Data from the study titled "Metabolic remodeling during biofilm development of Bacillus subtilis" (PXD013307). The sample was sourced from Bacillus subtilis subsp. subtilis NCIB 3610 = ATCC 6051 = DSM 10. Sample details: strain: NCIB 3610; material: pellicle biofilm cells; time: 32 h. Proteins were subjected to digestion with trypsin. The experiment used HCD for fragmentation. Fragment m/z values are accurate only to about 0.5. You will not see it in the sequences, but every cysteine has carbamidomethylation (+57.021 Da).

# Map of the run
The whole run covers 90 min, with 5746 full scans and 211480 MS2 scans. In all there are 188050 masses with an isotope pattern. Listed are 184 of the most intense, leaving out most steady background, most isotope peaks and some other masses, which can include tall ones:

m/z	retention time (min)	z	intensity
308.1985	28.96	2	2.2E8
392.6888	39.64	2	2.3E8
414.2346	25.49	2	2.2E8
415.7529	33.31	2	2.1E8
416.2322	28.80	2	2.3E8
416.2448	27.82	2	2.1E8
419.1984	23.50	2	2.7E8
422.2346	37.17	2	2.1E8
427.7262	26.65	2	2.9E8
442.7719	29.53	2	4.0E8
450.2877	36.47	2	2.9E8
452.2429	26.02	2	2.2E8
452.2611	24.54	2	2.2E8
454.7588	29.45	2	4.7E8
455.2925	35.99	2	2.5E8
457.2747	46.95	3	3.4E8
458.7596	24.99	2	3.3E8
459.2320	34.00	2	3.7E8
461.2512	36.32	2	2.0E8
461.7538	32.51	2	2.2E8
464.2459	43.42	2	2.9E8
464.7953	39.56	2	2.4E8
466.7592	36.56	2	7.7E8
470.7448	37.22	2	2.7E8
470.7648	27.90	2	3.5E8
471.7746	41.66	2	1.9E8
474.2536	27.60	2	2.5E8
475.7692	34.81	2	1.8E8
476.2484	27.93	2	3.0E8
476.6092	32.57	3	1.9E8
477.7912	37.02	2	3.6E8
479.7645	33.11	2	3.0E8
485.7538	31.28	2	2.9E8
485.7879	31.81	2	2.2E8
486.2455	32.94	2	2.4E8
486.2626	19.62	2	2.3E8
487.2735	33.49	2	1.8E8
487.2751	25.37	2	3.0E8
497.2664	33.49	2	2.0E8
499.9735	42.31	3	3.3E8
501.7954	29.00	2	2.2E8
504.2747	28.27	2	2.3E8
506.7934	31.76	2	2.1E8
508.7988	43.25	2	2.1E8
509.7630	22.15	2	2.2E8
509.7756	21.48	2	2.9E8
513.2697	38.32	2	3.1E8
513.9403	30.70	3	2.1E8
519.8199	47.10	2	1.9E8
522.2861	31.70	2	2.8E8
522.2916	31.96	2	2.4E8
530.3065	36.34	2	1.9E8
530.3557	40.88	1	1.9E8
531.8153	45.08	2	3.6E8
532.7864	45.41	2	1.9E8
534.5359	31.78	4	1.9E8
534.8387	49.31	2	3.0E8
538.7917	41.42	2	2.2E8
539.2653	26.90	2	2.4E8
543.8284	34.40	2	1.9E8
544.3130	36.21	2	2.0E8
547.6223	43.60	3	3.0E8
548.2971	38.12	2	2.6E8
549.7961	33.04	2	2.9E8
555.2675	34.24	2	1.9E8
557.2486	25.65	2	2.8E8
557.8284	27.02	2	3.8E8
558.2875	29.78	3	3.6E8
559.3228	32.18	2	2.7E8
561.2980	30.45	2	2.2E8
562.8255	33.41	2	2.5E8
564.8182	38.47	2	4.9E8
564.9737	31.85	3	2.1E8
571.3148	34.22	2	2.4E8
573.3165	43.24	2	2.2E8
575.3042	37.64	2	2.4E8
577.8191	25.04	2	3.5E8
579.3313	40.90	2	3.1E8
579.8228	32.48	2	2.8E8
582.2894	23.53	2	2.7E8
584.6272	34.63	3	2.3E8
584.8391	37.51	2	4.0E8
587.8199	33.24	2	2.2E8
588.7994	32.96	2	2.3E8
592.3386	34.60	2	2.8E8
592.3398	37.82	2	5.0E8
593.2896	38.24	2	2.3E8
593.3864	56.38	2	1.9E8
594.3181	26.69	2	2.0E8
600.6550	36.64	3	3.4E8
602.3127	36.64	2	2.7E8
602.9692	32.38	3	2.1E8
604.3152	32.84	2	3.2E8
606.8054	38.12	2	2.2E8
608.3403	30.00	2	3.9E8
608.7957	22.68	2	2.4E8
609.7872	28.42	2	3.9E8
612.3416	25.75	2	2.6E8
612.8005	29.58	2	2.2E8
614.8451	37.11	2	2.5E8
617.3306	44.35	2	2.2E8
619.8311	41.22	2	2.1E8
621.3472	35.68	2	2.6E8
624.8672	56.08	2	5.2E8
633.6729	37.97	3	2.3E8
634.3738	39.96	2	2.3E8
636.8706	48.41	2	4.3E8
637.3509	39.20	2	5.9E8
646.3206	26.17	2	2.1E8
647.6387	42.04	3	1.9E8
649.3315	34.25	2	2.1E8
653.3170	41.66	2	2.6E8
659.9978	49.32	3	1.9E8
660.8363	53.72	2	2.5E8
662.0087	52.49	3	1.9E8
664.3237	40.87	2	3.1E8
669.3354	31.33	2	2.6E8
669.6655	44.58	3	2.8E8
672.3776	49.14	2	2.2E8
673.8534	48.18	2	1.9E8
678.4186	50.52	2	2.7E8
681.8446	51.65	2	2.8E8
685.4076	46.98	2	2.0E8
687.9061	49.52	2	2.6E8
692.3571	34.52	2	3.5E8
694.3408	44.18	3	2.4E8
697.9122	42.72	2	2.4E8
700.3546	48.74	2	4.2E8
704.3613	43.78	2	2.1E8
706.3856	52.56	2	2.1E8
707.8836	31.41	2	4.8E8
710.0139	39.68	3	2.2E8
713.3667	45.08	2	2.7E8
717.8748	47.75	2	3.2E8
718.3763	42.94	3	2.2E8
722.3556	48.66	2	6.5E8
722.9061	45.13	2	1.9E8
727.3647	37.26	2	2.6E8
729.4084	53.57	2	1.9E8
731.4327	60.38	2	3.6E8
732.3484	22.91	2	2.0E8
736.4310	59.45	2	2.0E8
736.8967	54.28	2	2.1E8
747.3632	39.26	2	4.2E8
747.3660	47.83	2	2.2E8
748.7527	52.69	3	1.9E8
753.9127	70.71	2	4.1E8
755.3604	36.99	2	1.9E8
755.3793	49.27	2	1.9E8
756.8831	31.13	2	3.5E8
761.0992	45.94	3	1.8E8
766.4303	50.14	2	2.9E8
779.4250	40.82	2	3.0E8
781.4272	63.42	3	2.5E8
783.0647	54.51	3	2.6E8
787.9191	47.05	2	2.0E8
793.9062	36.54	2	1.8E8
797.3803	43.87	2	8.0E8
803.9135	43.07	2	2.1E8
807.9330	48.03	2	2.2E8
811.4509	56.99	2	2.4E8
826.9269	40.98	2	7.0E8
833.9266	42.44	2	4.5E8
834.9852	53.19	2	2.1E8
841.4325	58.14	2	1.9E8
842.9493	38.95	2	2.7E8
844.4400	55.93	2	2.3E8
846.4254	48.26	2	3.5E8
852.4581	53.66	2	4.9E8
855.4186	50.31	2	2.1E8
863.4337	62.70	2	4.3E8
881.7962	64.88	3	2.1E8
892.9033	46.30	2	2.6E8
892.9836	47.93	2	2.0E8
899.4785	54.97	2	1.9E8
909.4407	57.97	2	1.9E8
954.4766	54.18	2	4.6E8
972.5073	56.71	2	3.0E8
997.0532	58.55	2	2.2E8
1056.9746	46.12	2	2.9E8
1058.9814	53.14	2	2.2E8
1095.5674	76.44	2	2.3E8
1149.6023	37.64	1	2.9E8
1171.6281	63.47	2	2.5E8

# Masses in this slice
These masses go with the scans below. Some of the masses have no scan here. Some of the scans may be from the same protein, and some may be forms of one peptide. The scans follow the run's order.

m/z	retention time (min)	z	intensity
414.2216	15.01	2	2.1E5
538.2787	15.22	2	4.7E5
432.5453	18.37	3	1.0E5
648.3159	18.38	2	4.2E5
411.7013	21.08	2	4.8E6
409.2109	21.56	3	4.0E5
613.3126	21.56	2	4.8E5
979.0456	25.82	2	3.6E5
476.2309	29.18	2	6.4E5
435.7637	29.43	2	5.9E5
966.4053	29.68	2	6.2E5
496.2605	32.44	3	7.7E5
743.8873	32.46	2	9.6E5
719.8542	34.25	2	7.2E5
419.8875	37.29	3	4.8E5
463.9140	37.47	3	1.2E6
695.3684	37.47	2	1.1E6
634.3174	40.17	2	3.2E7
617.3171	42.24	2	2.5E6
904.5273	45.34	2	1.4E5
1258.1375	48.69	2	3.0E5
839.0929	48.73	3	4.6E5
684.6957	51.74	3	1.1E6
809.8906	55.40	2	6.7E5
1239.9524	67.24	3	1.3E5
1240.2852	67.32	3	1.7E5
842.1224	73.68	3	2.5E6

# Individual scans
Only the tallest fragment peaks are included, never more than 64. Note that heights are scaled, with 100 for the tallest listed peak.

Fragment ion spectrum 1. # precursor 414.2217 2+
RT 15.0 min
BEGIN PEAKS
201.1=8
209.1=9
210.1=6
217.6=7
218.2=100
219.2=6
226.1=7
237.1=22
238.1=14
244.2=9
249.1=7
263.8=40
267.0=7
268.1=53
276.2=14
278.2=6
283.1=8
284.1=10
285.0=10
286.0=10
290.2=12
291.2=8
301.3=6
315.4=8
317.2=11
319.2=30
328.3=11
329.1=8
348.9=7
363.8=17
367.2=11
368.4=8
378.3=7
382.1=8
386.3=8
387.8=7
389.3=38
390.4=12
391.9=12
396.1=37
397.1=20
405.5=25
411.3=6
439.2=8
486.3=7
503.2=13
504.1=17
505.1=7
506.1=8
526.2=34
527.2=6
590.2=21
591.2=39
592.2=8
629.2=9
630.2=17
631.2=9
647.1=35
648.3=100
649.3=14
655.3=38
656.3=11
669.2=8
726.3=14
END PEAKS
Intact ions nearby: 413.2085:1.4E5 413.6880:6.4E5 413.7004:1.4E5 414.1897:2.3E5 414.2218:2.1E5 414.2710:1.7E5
Candidate: TAEHLTR
Confidence: favoured, 75%
Competing matches: none found
Fragment matches:
ion	m/z
y2 +TR	276.2
y3 +L	389.3
y4 +H	526.2
y4^2	263.8
y5 +E	655.3
y5^2	328.3
y6 +A	726.3
y6^2	363.8
b4	439.2
b3-H2O	284.1
y3 13C	390.4
y4 13C	527.2
y5 13C	656.3

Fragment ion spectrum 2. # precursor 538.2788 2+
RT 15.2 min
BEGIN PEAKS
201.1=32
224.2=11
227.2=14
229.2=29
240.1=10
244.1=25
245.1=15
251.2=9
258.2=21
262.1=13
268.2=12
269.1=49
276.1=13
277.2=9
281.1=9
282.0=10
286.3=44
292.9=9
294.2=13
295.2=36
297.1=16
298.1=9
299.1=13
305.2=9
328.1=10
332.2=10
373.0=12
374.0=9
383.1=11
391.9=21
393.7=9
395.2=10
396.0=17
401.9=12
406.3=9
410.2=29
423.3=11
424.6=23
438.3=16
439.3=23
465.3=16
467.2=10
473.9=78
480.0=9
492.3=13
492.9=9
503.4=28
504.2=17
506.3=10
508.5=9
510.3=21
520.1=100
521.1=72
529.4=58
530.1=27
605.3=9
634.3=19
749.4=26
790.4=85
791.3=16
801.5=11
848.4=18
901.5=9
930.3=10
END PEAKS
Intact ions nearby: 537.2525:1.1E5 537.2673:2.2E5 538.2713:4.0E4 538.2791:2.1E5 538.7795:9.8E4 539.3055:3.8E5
Candidate: ERPSSISGSR
Confidence: secure, 98%
Competing matches: none found
Fragment matches:
ion	m/z
y2 +SR	262.1
y4 +SG	406.3
y8	790.4
y8^2	396.0
y9^2 +R	473.9
b2 +ER	286.3
b3 +P	383.1
b9	901.5
y2-H2O	244.1
b2-H2O	268.2
b2-NH3	269.1
a2	258.2
parent-H2O^2	529.4
y8 13C	791.3

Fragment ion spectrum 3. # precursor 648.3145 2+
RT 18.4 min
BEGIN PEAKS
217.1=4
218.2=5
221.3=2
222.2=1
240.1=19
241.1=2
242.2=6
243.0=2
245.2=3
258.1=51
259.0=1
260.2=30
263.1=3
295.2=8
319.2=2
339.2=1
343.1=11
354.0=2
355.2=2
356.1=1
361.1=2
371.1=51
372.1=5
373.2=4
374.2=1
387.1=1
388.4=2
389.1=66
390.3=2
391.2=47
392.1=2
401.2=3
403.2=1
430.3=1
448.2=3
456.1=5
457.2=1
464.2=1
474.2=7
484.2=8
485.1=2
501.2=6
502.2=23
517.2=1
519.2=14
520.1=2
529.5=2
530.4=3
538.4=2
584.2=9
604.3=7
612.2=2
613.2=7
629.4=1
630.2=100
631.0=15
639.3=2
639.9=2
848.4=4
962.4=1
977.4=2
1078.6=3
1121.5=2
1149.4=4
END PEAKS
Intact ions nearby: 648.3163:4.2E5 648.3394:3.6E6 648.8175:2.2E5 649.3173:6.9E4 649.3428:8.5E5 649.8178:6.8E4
Candidate: GYLNREDETAK
Confidence: probable, 90%
Competing matches: none found
Fragment matches:
ion	m/z
y2 +AK	218.2
y3 +T	319.2
b2 +GY	221.3
b5 +LNR	604.3
b8 +EDE	977.4
b9 +T	1078.6
b10 +A	1149.4
a10	1121.5

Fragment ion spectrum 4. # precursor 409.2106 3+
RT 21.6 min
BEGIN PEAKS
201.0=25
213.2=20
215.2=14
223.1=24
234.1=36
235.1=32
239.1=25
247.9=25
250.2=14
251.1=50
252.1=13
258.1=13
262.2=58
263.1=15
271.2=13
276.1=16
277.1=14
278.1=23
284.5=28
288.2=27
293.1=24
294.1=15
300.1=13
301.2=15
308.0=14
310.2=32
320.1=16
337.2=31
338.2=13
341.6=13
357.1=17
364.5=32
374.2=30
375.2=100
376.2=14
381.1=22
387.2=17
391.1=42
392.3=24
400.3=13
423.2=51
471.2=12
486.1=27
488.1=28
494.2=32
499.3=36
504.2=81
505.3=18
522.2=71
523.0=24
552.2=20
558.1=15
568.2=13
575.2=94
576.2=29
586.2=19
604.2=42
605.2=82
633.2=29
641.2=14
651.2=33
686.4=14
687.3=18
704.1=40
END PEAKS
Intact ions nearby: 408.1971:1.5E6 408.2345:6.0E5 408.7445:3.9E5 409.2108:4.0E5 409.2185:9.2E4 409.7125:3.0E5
Candidate: IHGDVEAESIR
Confidence: secure, 99%
Competing matches: none found
Fragment matches:
ion	m/z
y3 +SIR	375.2
y4 +E	504.2
y5 +A	575.2
y9^2	488.1
b2 +IH	251.1
b4 +GD	423.2
b5 +V	522.2
b6 +E	651.2
y2-NH3	271.2
b6-H2O	633.2
a2	223.1
y5^2 or y2	288.2
y3 13C	376.2
y4 13C	505.3
b5 13C	523.0
y5 13C	576.2

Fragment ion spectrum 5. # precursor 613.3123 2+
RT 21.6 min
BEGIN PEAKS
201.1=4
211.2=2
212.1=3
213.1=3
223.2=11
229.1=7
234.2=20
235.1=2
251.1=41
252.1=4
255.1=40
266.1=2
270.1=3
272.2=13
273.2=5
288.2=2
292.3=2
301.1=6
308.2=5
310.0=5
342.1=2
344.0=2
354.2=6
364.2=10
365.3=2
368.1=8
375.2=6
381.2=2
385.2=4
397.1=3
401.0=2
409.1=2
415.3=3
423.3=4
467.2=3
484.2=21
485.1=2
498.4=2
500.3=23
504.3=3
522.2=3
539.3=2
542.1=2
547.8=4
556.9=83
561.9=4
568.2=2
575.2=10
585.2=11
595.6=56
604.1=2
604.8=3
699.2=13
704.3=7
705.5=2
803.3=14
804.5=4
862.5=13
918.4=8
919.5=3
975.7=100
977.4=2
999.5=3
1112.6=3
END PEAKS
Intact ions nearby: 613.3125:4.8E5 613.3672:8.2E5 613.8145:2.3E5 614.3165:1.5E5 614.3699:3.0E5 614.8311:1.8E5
Same neutral mass as scan 4, in a different charge state and at about the same time. The peaks in common include scan 4's b2, b4, b5, y3 and y5.
Candidate: IHGDVEAESIR
Confidence: secure, 99%
Competing matches: none found
Fragment matches:
ion	m/z
y2 +IR	288.2
y3 +S	375.2
y5 +AE	575.2
y7 +VE	803.3
y8 +D	918.4
y10 +HG	1112.6
y10^2	556.9
b2 +IH	251.1
b3 +G	308.2
b4 +D	423.3
b5 +V	522.2
y2-H2O	270.1
a2	223.2
y7 13C	804.5
y8 13C	919.5

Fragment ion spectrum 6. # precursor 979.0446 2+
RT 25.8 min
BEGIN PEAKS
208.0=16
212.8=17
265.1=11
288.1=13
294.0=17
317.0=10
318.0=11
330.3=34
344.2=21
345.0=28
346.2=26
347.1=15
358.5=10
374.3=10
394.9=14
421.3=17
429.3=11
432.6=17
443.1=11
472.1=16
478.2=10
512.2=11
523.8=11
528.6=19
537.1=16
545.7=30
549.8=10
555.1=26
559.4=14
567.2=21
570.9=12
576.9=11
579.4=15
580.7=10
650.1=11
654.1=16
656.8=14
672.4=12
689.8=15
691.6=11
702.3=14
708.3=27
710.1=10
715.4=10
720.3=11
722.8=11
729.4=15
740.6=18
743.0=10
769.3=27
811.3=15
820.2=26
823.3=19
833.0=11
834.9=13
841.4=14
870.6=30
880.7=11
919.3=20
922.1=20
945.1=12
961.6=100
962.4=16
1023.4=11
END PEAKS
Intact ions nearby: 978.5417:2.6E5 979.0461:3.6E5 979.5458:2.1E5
Candidate: unknown

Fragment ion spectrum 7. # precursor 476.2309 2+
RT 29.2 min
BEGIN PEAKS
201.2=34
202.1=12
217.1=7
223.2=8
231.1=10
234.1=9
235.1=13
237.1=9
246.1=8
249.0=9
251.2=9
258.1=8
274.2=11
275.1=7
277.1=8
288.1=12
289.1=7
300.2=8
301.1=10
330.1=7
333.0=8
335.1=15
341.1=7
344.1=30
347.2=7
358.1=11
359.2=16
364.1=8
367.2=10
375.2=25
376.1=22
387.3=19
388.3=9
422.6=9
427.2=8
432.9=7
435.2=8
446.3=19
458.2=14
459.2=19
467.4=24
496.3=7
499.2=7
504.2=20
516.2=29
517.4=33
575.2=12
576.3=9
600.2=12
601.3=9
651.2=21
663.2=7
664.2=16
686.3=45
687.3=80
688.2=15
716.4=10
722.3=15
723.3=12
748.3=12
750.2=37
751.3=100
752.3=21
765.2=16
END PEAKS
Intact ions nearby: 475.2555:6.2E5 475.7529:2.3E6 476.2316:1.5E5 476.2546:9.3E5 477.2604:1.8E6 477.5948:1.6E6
Candidate: DANFESLR
Confidence: favoured, 80%
Competing matches: none found
Fragment matches:
ion	m/z
y2 +LR	288.1
y3 +S	375.2
y4 +E	504.2
y5 +F	651.2
y6 +N	765.2
b3 +DAN	301.1
b6 +FES	664.2
y3-NH3	358.1
y6-NH3	748.3
parent-H2O^2	467.4

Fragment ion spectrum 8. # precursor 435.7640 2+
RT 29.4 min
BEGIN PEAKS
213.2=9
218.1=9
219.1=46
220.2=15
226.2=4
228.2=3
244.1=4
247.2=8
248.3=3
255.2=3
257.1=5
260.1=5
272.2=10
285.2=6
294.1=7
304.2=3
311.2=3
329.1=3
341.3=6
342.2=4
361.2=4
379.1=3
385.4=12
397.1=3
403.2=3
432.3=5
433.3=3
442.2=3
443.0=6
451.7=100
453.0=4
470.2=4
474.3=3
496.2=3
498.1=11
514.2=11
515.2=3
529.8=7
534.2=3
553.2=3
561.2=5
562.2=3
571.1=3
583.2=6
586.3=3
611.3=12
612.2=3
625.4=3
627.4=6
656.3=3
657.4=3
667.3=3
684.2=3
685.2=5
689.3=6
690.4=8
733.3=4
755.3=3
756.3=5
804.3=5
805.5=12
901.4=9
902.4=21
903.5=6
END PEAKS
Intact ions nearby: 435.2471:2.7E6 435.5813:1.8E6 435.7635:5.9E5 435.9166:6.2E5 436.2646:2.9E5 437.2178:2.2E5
Candidate: HFVNIIK
Confidence: probable, 90%
Competing matches: none found
Fragment matches:
ion	m/z
y2 +IK	260.1
y5 +VNI	586.3
y6 +F	733.3
b2 +HF	285.2
b4 +VN	498.1
b5 +I	611.3
a2	257.1
b5 13C	612.2

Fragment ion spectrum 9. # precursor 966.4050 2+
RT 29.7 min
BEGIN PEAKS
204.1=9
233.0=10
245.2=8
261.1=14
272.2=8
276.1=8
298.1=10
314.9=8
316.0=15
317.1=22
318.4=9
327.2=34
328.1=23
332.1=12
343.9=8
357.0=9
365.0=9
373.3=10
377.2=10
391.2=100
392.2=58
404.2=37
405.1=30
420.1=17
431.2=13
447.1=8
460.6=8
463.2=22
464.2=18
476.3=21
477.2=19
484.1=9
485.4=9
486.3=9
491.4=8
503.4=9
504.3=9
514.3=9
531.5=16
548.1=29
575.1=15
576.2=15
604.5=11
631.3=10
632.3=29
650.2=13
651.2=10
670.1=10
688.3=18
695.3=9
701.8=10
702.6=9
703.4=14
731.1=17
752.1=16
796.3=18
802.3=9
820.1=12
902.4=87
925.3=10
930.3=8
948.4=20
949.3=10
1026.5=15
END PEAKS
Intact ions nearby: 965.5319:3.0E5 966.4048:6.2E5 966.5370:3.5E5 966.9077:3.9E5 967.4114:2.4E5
Candidate: AVMEADCETETFQSEGK
Confidence: probable, 90%
Competing matches: none found
Fragment matches:
ion	m/z
y2 +GK	204.1
y4 +SE	420.1
y5 +Q	548.1
y6 +F	695.3
y7 +T	796.3
y8 +E	925.3
y8^2	463.2
y9 +T	1026.5
b4	431.2
b5-H2O	484.1

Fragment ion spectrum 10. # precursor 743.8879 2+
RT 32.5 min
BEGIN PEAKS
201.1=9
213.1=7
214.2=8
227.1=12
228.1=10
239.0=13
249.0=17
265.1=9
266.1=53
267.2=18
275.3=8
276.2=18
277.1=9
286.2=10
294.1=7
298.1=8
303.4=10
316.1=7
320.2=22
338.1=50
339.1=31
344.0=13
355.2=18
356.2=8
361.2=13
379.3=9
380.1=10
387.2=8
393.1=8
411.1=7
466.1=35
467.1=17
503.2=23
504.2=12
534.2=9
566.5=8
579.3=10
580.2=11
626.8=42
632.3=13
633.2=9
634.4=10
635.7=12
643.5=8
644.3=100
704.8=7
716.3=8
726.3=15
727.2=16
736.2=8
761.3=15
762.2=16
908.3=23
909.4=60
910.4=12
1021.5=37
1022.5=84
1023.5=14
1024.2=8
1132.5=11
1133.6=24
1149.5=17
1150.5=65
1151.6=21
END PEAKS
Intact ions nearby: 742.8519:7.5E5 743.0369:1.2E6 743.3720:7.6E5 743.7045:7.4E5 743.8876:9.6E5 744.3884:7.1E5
Candidate: TVHQLFEETVQR
Confidence: secure, 99%
Competing matches: none found
Fragment matches:
ion	m/z
y4	503.2
y5 +E	632.3
y6 +E	761.3
y7 +F	908.3
y8 +L	1021.5
y9 +Q	1149.5
y10^2 +H	644.3
b2 +TV	201.1
b3 +H	338.1
b4 +Q	466.1
b5 +L	579.3
b6 +F	726.3

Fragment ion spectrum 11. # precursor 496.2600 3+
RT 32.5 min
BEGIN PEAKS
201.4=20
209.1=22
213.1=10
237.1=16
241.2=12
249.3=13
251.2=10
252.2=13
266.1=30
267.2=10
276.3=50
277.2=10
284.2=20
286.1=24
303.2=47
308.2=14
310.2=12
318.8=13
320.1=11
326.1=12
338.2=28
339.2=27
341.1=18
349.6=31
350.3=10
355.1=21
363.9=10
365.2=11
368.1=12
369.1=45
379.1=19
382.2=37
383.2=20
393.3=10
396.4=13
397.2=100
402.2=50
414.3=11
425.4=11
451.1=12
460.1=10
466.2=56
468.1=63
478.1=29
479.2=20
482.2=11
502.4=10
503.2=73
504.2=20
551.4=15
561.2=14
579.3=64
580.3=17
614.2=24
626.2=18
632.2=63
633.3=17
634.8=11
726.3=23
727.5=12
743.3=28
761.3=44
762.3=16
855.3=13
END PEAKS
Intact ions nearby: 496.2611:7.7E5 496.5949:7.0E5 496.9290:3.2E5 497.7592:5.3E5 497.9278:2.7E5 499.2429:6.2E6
Same neutral mass as scan 10, at another charge and at about the same time. The peaks in common include scan 10's b3, b4, b5, b6, y4, y5 and y6.
Candidate: TVHQLFEETVQR
Confidence: secure, 99%
Competing matches: none found
Fragment matches:
ion	m/z
y2 +QR	303.2
y3 +V	402.2
y4 +T	503.2
y5 +E	632.2
y6 +E	761.3
b3 +TVH	338.2
b4 +Q	466.2
b5 +L	579.3
b6 +F	726.3
b6^2	363.9
b7 +E	855.3
b3-H2O	320.1
a3	310.2
y4 13C	504.2
b5 13C	580.3
y5 13C	633.3
y6 13C	762.3

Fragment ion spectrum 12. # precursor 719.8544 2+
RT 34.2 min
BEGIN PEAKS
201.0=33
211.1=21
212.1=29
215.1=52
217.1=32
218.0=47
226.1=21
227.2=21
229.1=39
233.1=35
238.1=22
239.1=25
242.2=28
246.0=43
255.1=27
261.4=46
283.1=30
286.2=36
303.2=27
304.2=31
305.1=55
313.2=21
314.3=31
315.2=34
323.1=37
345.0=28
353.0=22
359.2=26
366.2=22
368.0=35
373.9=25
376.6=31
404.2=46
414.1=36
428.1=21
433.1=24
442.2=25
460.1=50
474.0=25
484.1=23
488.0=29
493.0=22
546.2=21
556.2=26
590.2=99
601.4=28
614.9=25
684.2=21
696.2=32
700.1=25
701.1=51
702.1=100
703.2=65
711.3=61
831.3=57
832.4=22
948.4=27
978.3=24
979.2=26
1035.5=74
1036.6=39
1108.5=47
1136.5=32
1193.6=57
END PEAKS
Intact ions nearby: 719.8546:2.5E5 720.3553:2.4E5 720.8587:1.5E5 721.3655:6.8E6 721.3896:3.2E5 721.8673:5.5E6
Candidate: MNGTGFIQGEVSAK
Confidence: secure, 99%
Competing matches: none found
Fragment matches:
ion	m/z
y3 +SAK	305.1
y4 +V	404.2
y6 +GE	590.2
y8 +IQ	831.3
y9 +F	978.3
y10 +G	1035.5
y11 +T	1136.5
y12 +G	1193.6
b2 +MN	246.0
a5	433.1
a2 or y2	218.0
y8 13C	832.4
y10 13C	1036.6

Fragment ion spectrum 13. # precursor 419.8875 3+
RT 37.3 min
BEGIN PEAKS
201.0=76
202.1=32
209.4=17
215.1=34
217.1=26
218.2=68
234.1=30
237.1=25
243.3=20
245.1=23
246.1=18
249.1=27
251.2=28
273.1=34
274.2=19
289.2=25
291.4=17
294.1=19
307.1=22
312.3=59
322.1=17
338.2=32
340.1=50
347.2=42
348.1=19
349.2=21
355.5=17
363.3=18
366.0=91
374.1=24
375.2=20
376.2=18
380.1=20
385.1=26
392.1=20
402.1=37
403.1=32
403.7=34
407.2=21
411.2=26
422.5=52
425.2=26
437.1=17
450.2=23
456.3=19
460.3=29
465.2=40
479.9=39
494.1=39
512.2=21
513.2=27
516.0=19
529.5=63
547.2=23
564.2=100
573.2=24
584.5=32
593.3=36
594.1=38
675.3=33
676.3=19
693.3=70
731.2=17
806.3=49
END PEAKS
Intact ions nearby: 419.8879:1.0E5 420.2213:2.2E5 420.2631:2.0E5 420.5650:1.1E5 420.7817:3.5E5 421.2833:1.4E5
Candidate: AEVDLHVFEAK
Confidence: secure, 99%
Competing matches: none found
Fragment matches:
ion	m/z
y2 +AK	218.2
y3 +E	347.2
y4 +F	494.1
y5 +V	593.3
y6^2 +H	366.0
y7^2 +L	422.5
y8^2 +D	479.9
y9^2 +V	529.5
y10^2 +E	594.1
b2 +AE	201.0
b8^2	456.3

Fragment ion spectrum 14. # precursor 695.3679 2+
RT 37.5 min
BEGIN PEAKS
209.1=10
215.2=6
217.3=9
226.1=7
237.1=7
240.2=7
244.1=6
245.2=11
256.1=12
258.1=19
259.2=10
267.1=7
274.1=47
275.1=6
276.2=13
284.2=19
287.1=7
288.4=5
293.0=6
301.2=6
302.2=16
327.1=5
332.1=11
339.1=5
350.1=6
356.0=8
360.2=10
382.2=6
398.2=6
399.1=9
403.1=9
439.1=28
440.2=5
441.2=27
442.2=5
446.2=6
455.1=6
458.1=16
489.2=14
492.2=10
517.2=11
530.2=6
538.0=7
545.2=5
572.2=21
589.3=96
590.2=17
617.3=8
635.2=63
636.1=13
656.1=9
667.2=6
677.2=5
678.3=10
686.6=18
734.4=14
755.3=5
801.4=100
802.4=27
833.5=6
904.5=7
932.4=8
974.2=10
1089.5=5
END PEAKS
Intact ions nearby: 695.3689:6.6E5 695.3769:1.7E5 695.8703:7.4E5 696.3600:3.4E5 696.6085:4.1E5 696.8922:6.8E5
Candidate: RFVADPFVPGER
Confidence: secure, 99%
Competing matches: none found
Fragment matches:
ion	m/z
y4	458.1
y7 +PFV	801.4
y11^2	617.3
b3 +RFV	403.1
b5 +AD	589.3
b7 +PF	833.5
b8 +V	932.4
y4-NH3	441.2
b5-NH3	572.2
a2	276.2
a4	446.2
a8	904.5
parent-H2O^2	686.6
y4-NH3 13C	442.2
b5 13C	590.2
y7 13C	802.4

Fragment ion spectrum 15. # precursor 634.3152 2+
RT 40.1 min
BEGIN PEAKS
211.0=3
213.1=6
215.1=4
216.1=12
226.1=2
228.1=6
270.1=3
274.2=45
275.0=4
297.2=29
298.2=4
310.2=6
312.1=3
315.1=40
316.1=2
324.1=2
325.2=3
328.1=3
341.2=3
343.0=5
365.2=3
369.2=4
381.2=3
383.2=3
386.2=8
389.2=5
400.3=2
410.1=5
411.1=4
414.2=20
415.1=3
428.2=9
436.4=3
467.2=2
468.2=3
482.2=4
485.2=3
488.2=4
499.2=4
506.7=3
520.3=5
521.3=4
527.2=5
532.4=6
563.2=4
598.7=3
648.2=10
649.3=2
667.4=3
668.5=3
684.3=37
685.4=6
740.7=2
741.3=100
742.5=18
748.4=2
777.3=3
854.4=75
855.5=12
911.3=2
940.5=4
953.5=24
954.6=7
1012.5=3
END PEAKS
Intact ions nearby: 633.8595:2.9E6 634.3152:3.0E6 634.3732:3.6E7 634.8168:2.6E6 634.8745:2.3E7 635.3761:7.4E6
Candidate: VDLYEPDAFAK
Confidence: uncertain, 45%
Competing matches: none found
Fragment matches:
ion	m/z
y3 +FAK	365.2
y4 +A	436.4
y6 +PD	648.2
y8 +YE	940.5
b2 +VD	215.1
b3 +L	328.1
b3-H2O	310.2
y6 13C	649.3

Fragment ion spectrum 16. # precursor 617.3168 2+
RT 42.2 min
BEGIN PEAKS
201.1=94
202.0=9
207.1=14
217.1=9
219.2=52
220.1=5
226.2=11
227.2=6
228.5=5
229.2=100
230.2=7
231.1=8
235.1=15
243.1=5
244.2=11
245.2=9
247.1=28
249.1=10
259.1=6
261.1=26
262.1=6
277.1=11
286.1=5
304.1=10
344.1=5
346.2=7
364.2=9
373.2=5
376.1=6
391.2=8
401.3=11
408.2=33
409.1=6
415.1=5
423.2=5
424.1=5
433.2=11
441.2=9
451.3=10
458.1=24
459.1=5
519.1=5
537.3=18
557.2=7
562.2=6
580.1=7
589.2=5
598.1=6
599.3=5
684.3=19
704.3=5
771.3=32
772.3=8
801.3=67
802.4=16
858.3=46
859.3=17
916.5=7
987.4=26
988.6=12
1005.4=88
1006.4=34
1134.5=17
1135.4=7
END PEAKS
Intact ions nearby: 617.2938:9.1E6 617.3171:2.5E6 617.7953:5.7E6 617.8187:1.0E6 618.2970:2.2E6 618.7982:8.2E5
Compared with scan 14, the neutral mass is about 156.10 Da lighter. The peaks in common include scan 14's y4 and y7. Moved by the same mass: scan 14's b3 to 247.1 (b2 here), b5 to 433.2 (b4 here).
Candidate: FVADPFVPGER
Confidence: secure, 99%
Competing matches: none found
Fragment matches:
ion	m/z
y2 +ER	304.1
y4 +PG	458.1
y5 +V	557.2
y6 +F	704.3
y7 +P	801.3
y7^2	401.3
y8 +D	916.5
y9 +A	987.4
b2 +FV	247.1
b4 +AD	433.2
y2-H2O	286.1
y3-NH3	344.1
y4-NH3	441.2
b2-H2O	229.2
b4-H2O	415.1
a2	219.2
y4 13C	459.1
y7 13C	802.4
y9 13C	988.6

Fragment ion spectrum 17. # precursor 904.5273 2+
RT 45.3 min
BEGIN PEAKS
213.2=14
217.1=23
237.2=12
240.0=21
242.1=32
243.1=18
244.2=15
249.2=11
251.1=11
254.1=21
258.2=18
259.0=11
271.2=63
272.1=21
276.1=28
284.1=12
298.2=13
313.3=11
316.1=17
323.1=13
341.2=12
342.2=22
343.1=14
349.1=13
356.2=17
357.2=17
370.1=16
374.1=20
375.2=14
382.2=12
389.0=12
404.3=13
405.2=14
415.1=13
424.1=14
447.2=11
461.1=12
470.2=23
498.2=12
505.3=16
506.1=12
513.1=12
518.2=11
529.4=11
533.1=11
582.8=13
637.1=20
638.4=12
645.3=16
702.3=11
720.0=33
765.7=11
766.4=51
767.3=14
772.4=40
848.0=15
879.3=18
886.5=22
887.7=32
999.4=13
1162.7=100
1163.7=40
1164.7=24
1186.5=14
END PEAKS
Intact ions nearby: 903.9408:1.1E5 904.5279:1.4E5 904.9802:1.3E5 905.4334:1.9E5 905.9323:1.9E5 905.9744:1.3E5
Candidate: LAGFEQPSVLPGRLPVK
Confidence: secure, 98%
Competing matches: none found
Fragment matches:
ion	m/z
y7	766.4
y11	1162.7
y16^2	848.0
b3 +LAG	242.1
b4 +F	389.0
b5 +E	518.2
y7 13C	767.3
y11 13C	1163.7

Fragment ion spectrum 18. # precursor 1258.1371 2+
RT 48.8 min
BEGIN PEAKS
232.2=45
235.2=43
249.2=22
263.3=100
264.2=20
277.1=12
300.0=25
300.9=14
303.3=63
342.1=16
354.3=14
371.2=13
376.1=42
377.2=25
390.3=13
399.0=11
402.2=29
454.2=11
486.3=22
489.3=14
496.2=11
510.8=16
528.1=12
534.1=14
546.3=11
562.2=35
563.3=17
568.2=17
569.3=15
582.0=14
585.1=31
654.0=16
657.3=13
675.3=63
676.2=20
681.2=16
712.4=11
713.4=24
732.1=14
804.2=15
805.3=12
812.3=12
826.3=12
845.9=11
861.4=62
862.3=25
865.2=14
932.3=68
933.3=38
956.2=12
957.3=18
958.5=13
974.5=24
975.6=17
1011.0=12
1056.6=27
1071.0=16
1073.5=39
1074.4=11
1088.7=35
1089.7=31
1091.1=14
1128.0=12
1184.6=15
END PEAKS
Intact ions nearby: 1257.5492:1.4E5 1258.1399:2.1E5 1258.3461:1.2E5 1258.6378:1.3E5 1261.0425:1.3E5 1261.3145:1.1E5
Candidate: VYILGEGNQVQPEGVAGELCVAGR
Confidence: secure, 99%
Competing matches: none found
Fragment matches:
ion	m/z
y2 +GR	232.2
y3 +A	303.3
y4 +V	402.2
y5 +C	562.2
y8 +GEL	861.4
y9 +A	932.3
y11 +GV	1088.7
b2 +VY	263.3
b3 +I	376.1
b4 +L	489.3
b5 +G	546.3
b9	974.5
b10 +V	1073.5
b11-NH3	1184.6
a2	235.2
b6-H2O or y6-H2O	657.3
y6 or b6	675.3
y5 13C	563.3
y8 13C	862.3
y9 13C	933.3
b9 13C	975.6
b10 13C	1074.4

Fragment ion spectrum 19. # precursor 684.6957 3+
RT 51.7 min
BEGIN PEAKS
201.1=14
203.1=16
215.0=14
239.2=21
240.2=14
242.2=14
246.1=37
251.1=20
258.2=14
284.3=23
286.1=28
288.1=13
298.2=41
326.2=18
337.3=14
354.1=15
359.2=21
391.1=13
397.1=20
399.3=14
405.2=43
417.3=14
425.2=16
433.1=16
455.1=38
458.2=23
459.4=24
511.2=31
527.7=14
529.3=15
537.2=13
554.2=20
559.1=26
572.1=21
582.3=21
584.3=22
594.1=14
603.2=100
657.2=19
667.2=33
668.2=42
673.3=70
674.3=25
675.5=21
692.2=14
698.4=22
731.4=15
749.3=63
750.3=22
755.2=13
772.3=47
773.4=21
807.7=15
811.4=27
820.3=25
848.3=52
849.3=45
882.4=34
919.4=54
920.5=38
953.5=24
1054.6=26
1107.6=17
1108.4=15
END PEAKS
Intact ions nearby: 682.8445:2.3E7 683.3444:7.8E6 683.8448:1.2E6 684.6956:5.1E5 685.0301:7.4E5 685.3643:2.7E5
Candidate: THPDLQGVPGMFVNTVALR
Confidence: secure, 99%
Competing matches: none found
Fragment matches:
ion	m/z
y2 +LR	288.1
y3 +A	359.2
y4 +V	458.2
y6 +NT	673.3
y6^2	337.3
y7 +V	772.3
y8 +F	919.4
y10 +GM	1107.6
y10^2	554.2
y11^2 +P	603.2
b6	692.2
b7 +G	749.3
b8 +V	848.3
b4-H2O	433.1
y6 13C	674.3
b7 13C	750.3
y7 13C	773.4
y8 13C	920.5
y10 13C	1108.4

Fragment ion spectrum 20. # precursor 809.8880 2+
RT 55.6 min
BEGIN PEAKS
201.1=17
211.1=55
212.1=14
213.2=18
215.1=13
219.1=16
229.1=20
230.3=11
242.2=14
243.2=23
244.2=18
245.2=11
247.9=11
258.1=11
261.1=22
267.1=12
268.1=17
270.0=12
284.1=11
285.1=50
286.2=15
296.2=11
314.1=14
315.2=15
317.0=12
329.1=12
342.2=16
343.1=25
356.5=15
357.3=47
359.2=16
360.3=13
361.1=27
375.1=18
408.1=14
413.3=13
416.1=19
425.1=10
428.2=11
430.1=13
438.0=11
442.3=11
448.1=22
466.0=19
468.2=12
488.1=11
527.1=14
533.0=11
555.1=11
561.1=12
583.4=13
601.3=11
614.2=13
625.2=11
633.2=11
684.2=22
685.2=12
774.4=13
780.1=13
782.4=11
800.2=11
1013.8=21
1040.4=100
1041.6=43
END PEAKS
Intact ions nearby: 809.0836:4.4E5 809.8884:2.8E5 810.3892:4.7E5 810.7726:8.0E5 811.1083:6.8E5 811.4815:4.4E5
Candidate: MSCSIPYFFEPIK
Confidence: probable, 90%
Competing matches: none found
Fragment matches:
ion	m/z
y3 +PIK	357.3
y5 +FE	633.2
y8 +PYF	1040.4
b2 +MS	219.1
b4 +CS	466.0
y2-H2O	242.2
y2-NH3	243.2
y4-H2O	468.2
b2-H2O	201.1
b3-H2O	361.1
b4-H2O	448.1
b5-H2O	561.1
y8 13C	1041.6

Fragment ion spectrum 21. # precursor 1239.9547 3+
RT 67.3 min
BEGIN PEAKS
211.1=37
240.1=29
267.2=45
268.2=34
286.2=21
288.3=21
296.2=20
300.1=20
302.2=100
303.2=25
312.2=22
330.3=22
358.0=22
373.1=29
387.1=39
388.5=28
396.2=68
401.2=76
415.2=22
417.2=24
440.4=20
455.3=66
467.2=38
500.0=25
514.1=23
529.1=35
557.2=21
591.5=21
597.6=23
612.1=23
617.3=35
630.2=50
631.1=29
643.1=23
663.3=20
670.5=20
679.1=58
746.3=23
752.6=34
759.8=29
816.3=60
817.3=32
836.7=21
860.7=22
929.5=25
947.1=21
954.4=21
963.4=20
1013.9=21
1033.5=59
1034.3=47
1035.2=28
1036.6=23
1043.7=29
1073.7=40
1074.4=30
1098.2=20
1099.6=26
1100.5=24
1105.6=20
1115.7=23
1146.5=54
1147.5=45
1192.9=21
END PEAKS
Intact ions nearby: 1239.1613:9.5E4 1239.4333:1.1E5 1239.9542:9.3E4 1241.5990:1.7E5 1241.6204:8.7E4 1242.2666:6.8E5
Candidate: EHEAYWMSVLSGELPELDLPLDYARPPVQSFK via the M+1 peak
Confidence: probable, 85%
Competing matches: none found
Fragment matches:
ion	m/z
y19^2	1099.6
y21^2 +GE	1192.9
b2 +EH	267.2
b3 +E	396.2
b4 +A	467.2
b5 +Y	630.2
b6 +W	816.3
b6 13C	817.3

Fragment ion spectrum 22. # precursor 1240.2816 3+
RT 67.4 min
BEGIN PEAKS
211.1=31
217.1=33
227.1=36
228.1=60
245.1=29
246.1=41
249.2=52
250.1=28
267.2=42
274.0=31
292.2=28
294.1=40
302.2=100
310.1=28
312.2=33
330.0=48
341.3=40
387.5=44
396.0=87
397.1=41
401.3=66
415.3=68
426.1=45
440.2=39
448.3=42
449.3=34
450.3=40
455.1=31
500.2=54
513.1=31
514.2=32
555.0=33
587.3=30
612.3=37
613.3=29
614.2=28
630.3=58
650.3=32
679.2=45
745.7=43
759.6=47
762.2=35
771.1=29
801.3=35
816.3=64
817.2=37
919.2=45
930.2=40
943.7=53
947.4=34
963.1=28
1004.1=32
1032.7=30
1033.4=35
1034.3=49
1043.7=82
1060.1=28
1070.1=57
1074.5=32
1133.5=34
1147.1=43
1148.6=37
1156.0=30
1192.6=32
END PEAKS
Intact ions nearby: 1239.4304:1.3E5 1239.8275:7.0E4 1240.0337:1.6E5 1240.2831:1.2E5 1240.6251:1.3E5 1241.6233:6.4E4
Candidate: EHEAYWMSVLSGELPELDLPLDYARPPVQSFK via the M+2 peak
Confidence: favoured, 65%
Competing matches: EHEAYWMSVLSGELPELDLPLDYARPPVQ[+0.9840]SFK via the M+1 peak - outside chance, 20%
Fragment matches, taking the likeliest candidate:
ion	m/z
y2 +FK	294.1
y10	1192.6
b2 +EH	267.2
b3 +E	396.0
b5 +AY	630.3
b6 +W	816.3
b7 +M	947.4
b8 +S	1034.3
b9 +V	1133.5
y16^2 or b16^2	930.2
b6 13C	817.2

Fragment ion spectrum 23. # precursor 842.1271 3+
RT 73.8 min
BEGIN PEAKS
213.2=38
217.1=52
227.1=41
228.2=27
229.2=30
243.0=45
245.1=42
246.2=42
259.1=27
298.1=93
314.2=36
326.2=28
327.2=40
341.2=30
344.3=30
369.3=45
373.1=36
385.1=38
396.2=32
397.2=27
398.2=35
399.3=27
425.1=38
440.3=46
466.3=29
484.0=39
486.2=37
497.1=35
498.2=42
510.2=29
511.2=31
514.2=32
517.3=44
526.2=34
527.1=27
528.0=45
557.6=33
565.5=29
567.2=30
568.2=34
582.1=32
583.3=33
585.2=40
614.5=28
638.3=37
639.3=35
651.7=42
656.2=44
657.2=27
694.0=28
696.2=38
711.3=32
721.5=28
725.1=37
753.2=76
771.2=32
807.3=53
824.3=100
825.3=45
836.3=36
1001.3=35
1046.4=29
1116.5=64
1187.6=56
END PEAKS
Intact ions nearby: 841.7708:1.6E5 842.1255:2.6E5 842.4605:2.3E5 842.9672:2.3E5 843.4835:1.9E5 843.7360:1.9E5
Candidate: no peptide assigned

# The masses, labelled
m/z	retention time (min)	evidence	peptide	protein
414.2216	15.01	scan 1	TAEHLTR (uncertain)	srfAB, if the peptide is right
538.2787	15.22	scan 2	ERPSSISGSR	srfAB
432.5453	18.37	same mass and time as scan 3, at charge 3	GYLNREDETAK	srfAB (or a close relative)
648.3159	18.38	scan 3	GYLNREDETAK	srfAB (or a close relative)
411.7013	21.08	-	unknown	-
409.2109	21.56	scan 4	IHGDVEAESIR	yhbE
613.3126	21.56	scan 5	IHGDVEAESIR	yhbE
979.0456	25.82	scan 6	unknown	-
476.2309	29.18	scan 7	DANFESLR (uncertain)	srfAB, if the peptide is right
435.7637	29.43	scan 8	HFVNIIK	srfAB
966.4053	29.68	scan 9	AVMEADCETETFQSEGK	yhbE
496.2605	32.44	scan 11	TVHQLFEETVQR	srfAB
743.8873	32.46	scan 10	TVHQLFEETVQR	srfAB
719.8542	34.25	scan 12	MNGTGFIQGEVSAK	yhbE
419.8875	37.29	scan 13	AEVDLHVFEAK	srfAB
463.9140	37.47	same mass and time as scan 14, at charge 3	RFVADPFVPGER	srfAB (or a close relative)
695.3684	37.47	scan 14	RFVADPFVPGER	srfAB (or a close relative)
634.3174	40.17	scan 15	VDLYEPDAFAK (only a guess)	srfAB, if the peptide is right
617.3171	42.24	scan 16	FVADPFVPGER	srfAB (or a close relative)
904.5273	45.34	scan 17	LAGFEQPSVLPGRLPVK	srfAB
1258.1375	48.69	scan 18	VYILGEGNQVQPEGVAGELCVAGR	srfAB (or a close relative)
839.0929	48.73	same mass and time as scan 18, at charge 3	VYILGEGNQVQPEGVAGELCVAGR	srfAB (or a close relative)
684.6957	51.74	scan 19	THPDLQGVPGMFVNTVALR	srfAB
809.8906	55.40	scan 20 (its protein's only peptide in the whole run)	MSCSIPYFFEPIK	yqhO (rests on one peptide)
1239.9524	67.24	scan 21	EHEAYWMSVLSGELPELDLPLDYARPPVQSFK via the M+1 peak	srfAB
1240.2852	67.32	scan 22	EHEAYWMSVLSGELPELDLPLDYARPPVQSFK via the M+2 peak (uncertain)	srfAB
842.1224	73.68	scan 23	unknown	-

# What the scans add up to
- Scans 2, 3, 8, 10, 11, 13, 14, 16, 17, 18, 19, 21 and 22: 11 peptides of Surfactin synthase subunit 2 (srfAB, Q04747). These scans cover residues 203-219, 1318-1336, 1454-1460, 1628-1637, 2169-2179, 2271-2302, 2542-2553, 2856-2879 and 2884-2906 of its 3583 residues. 4 of the peptides could also come from a close relative. Scans 1, 7 and 15 may belong here too.
- Scans 4, 5, 9 and 12: 3 peptides of Uncharacterized protein YhbE (yhbE, P39132). These scans cover residues 65-89 and 114-130 of its 237 residues.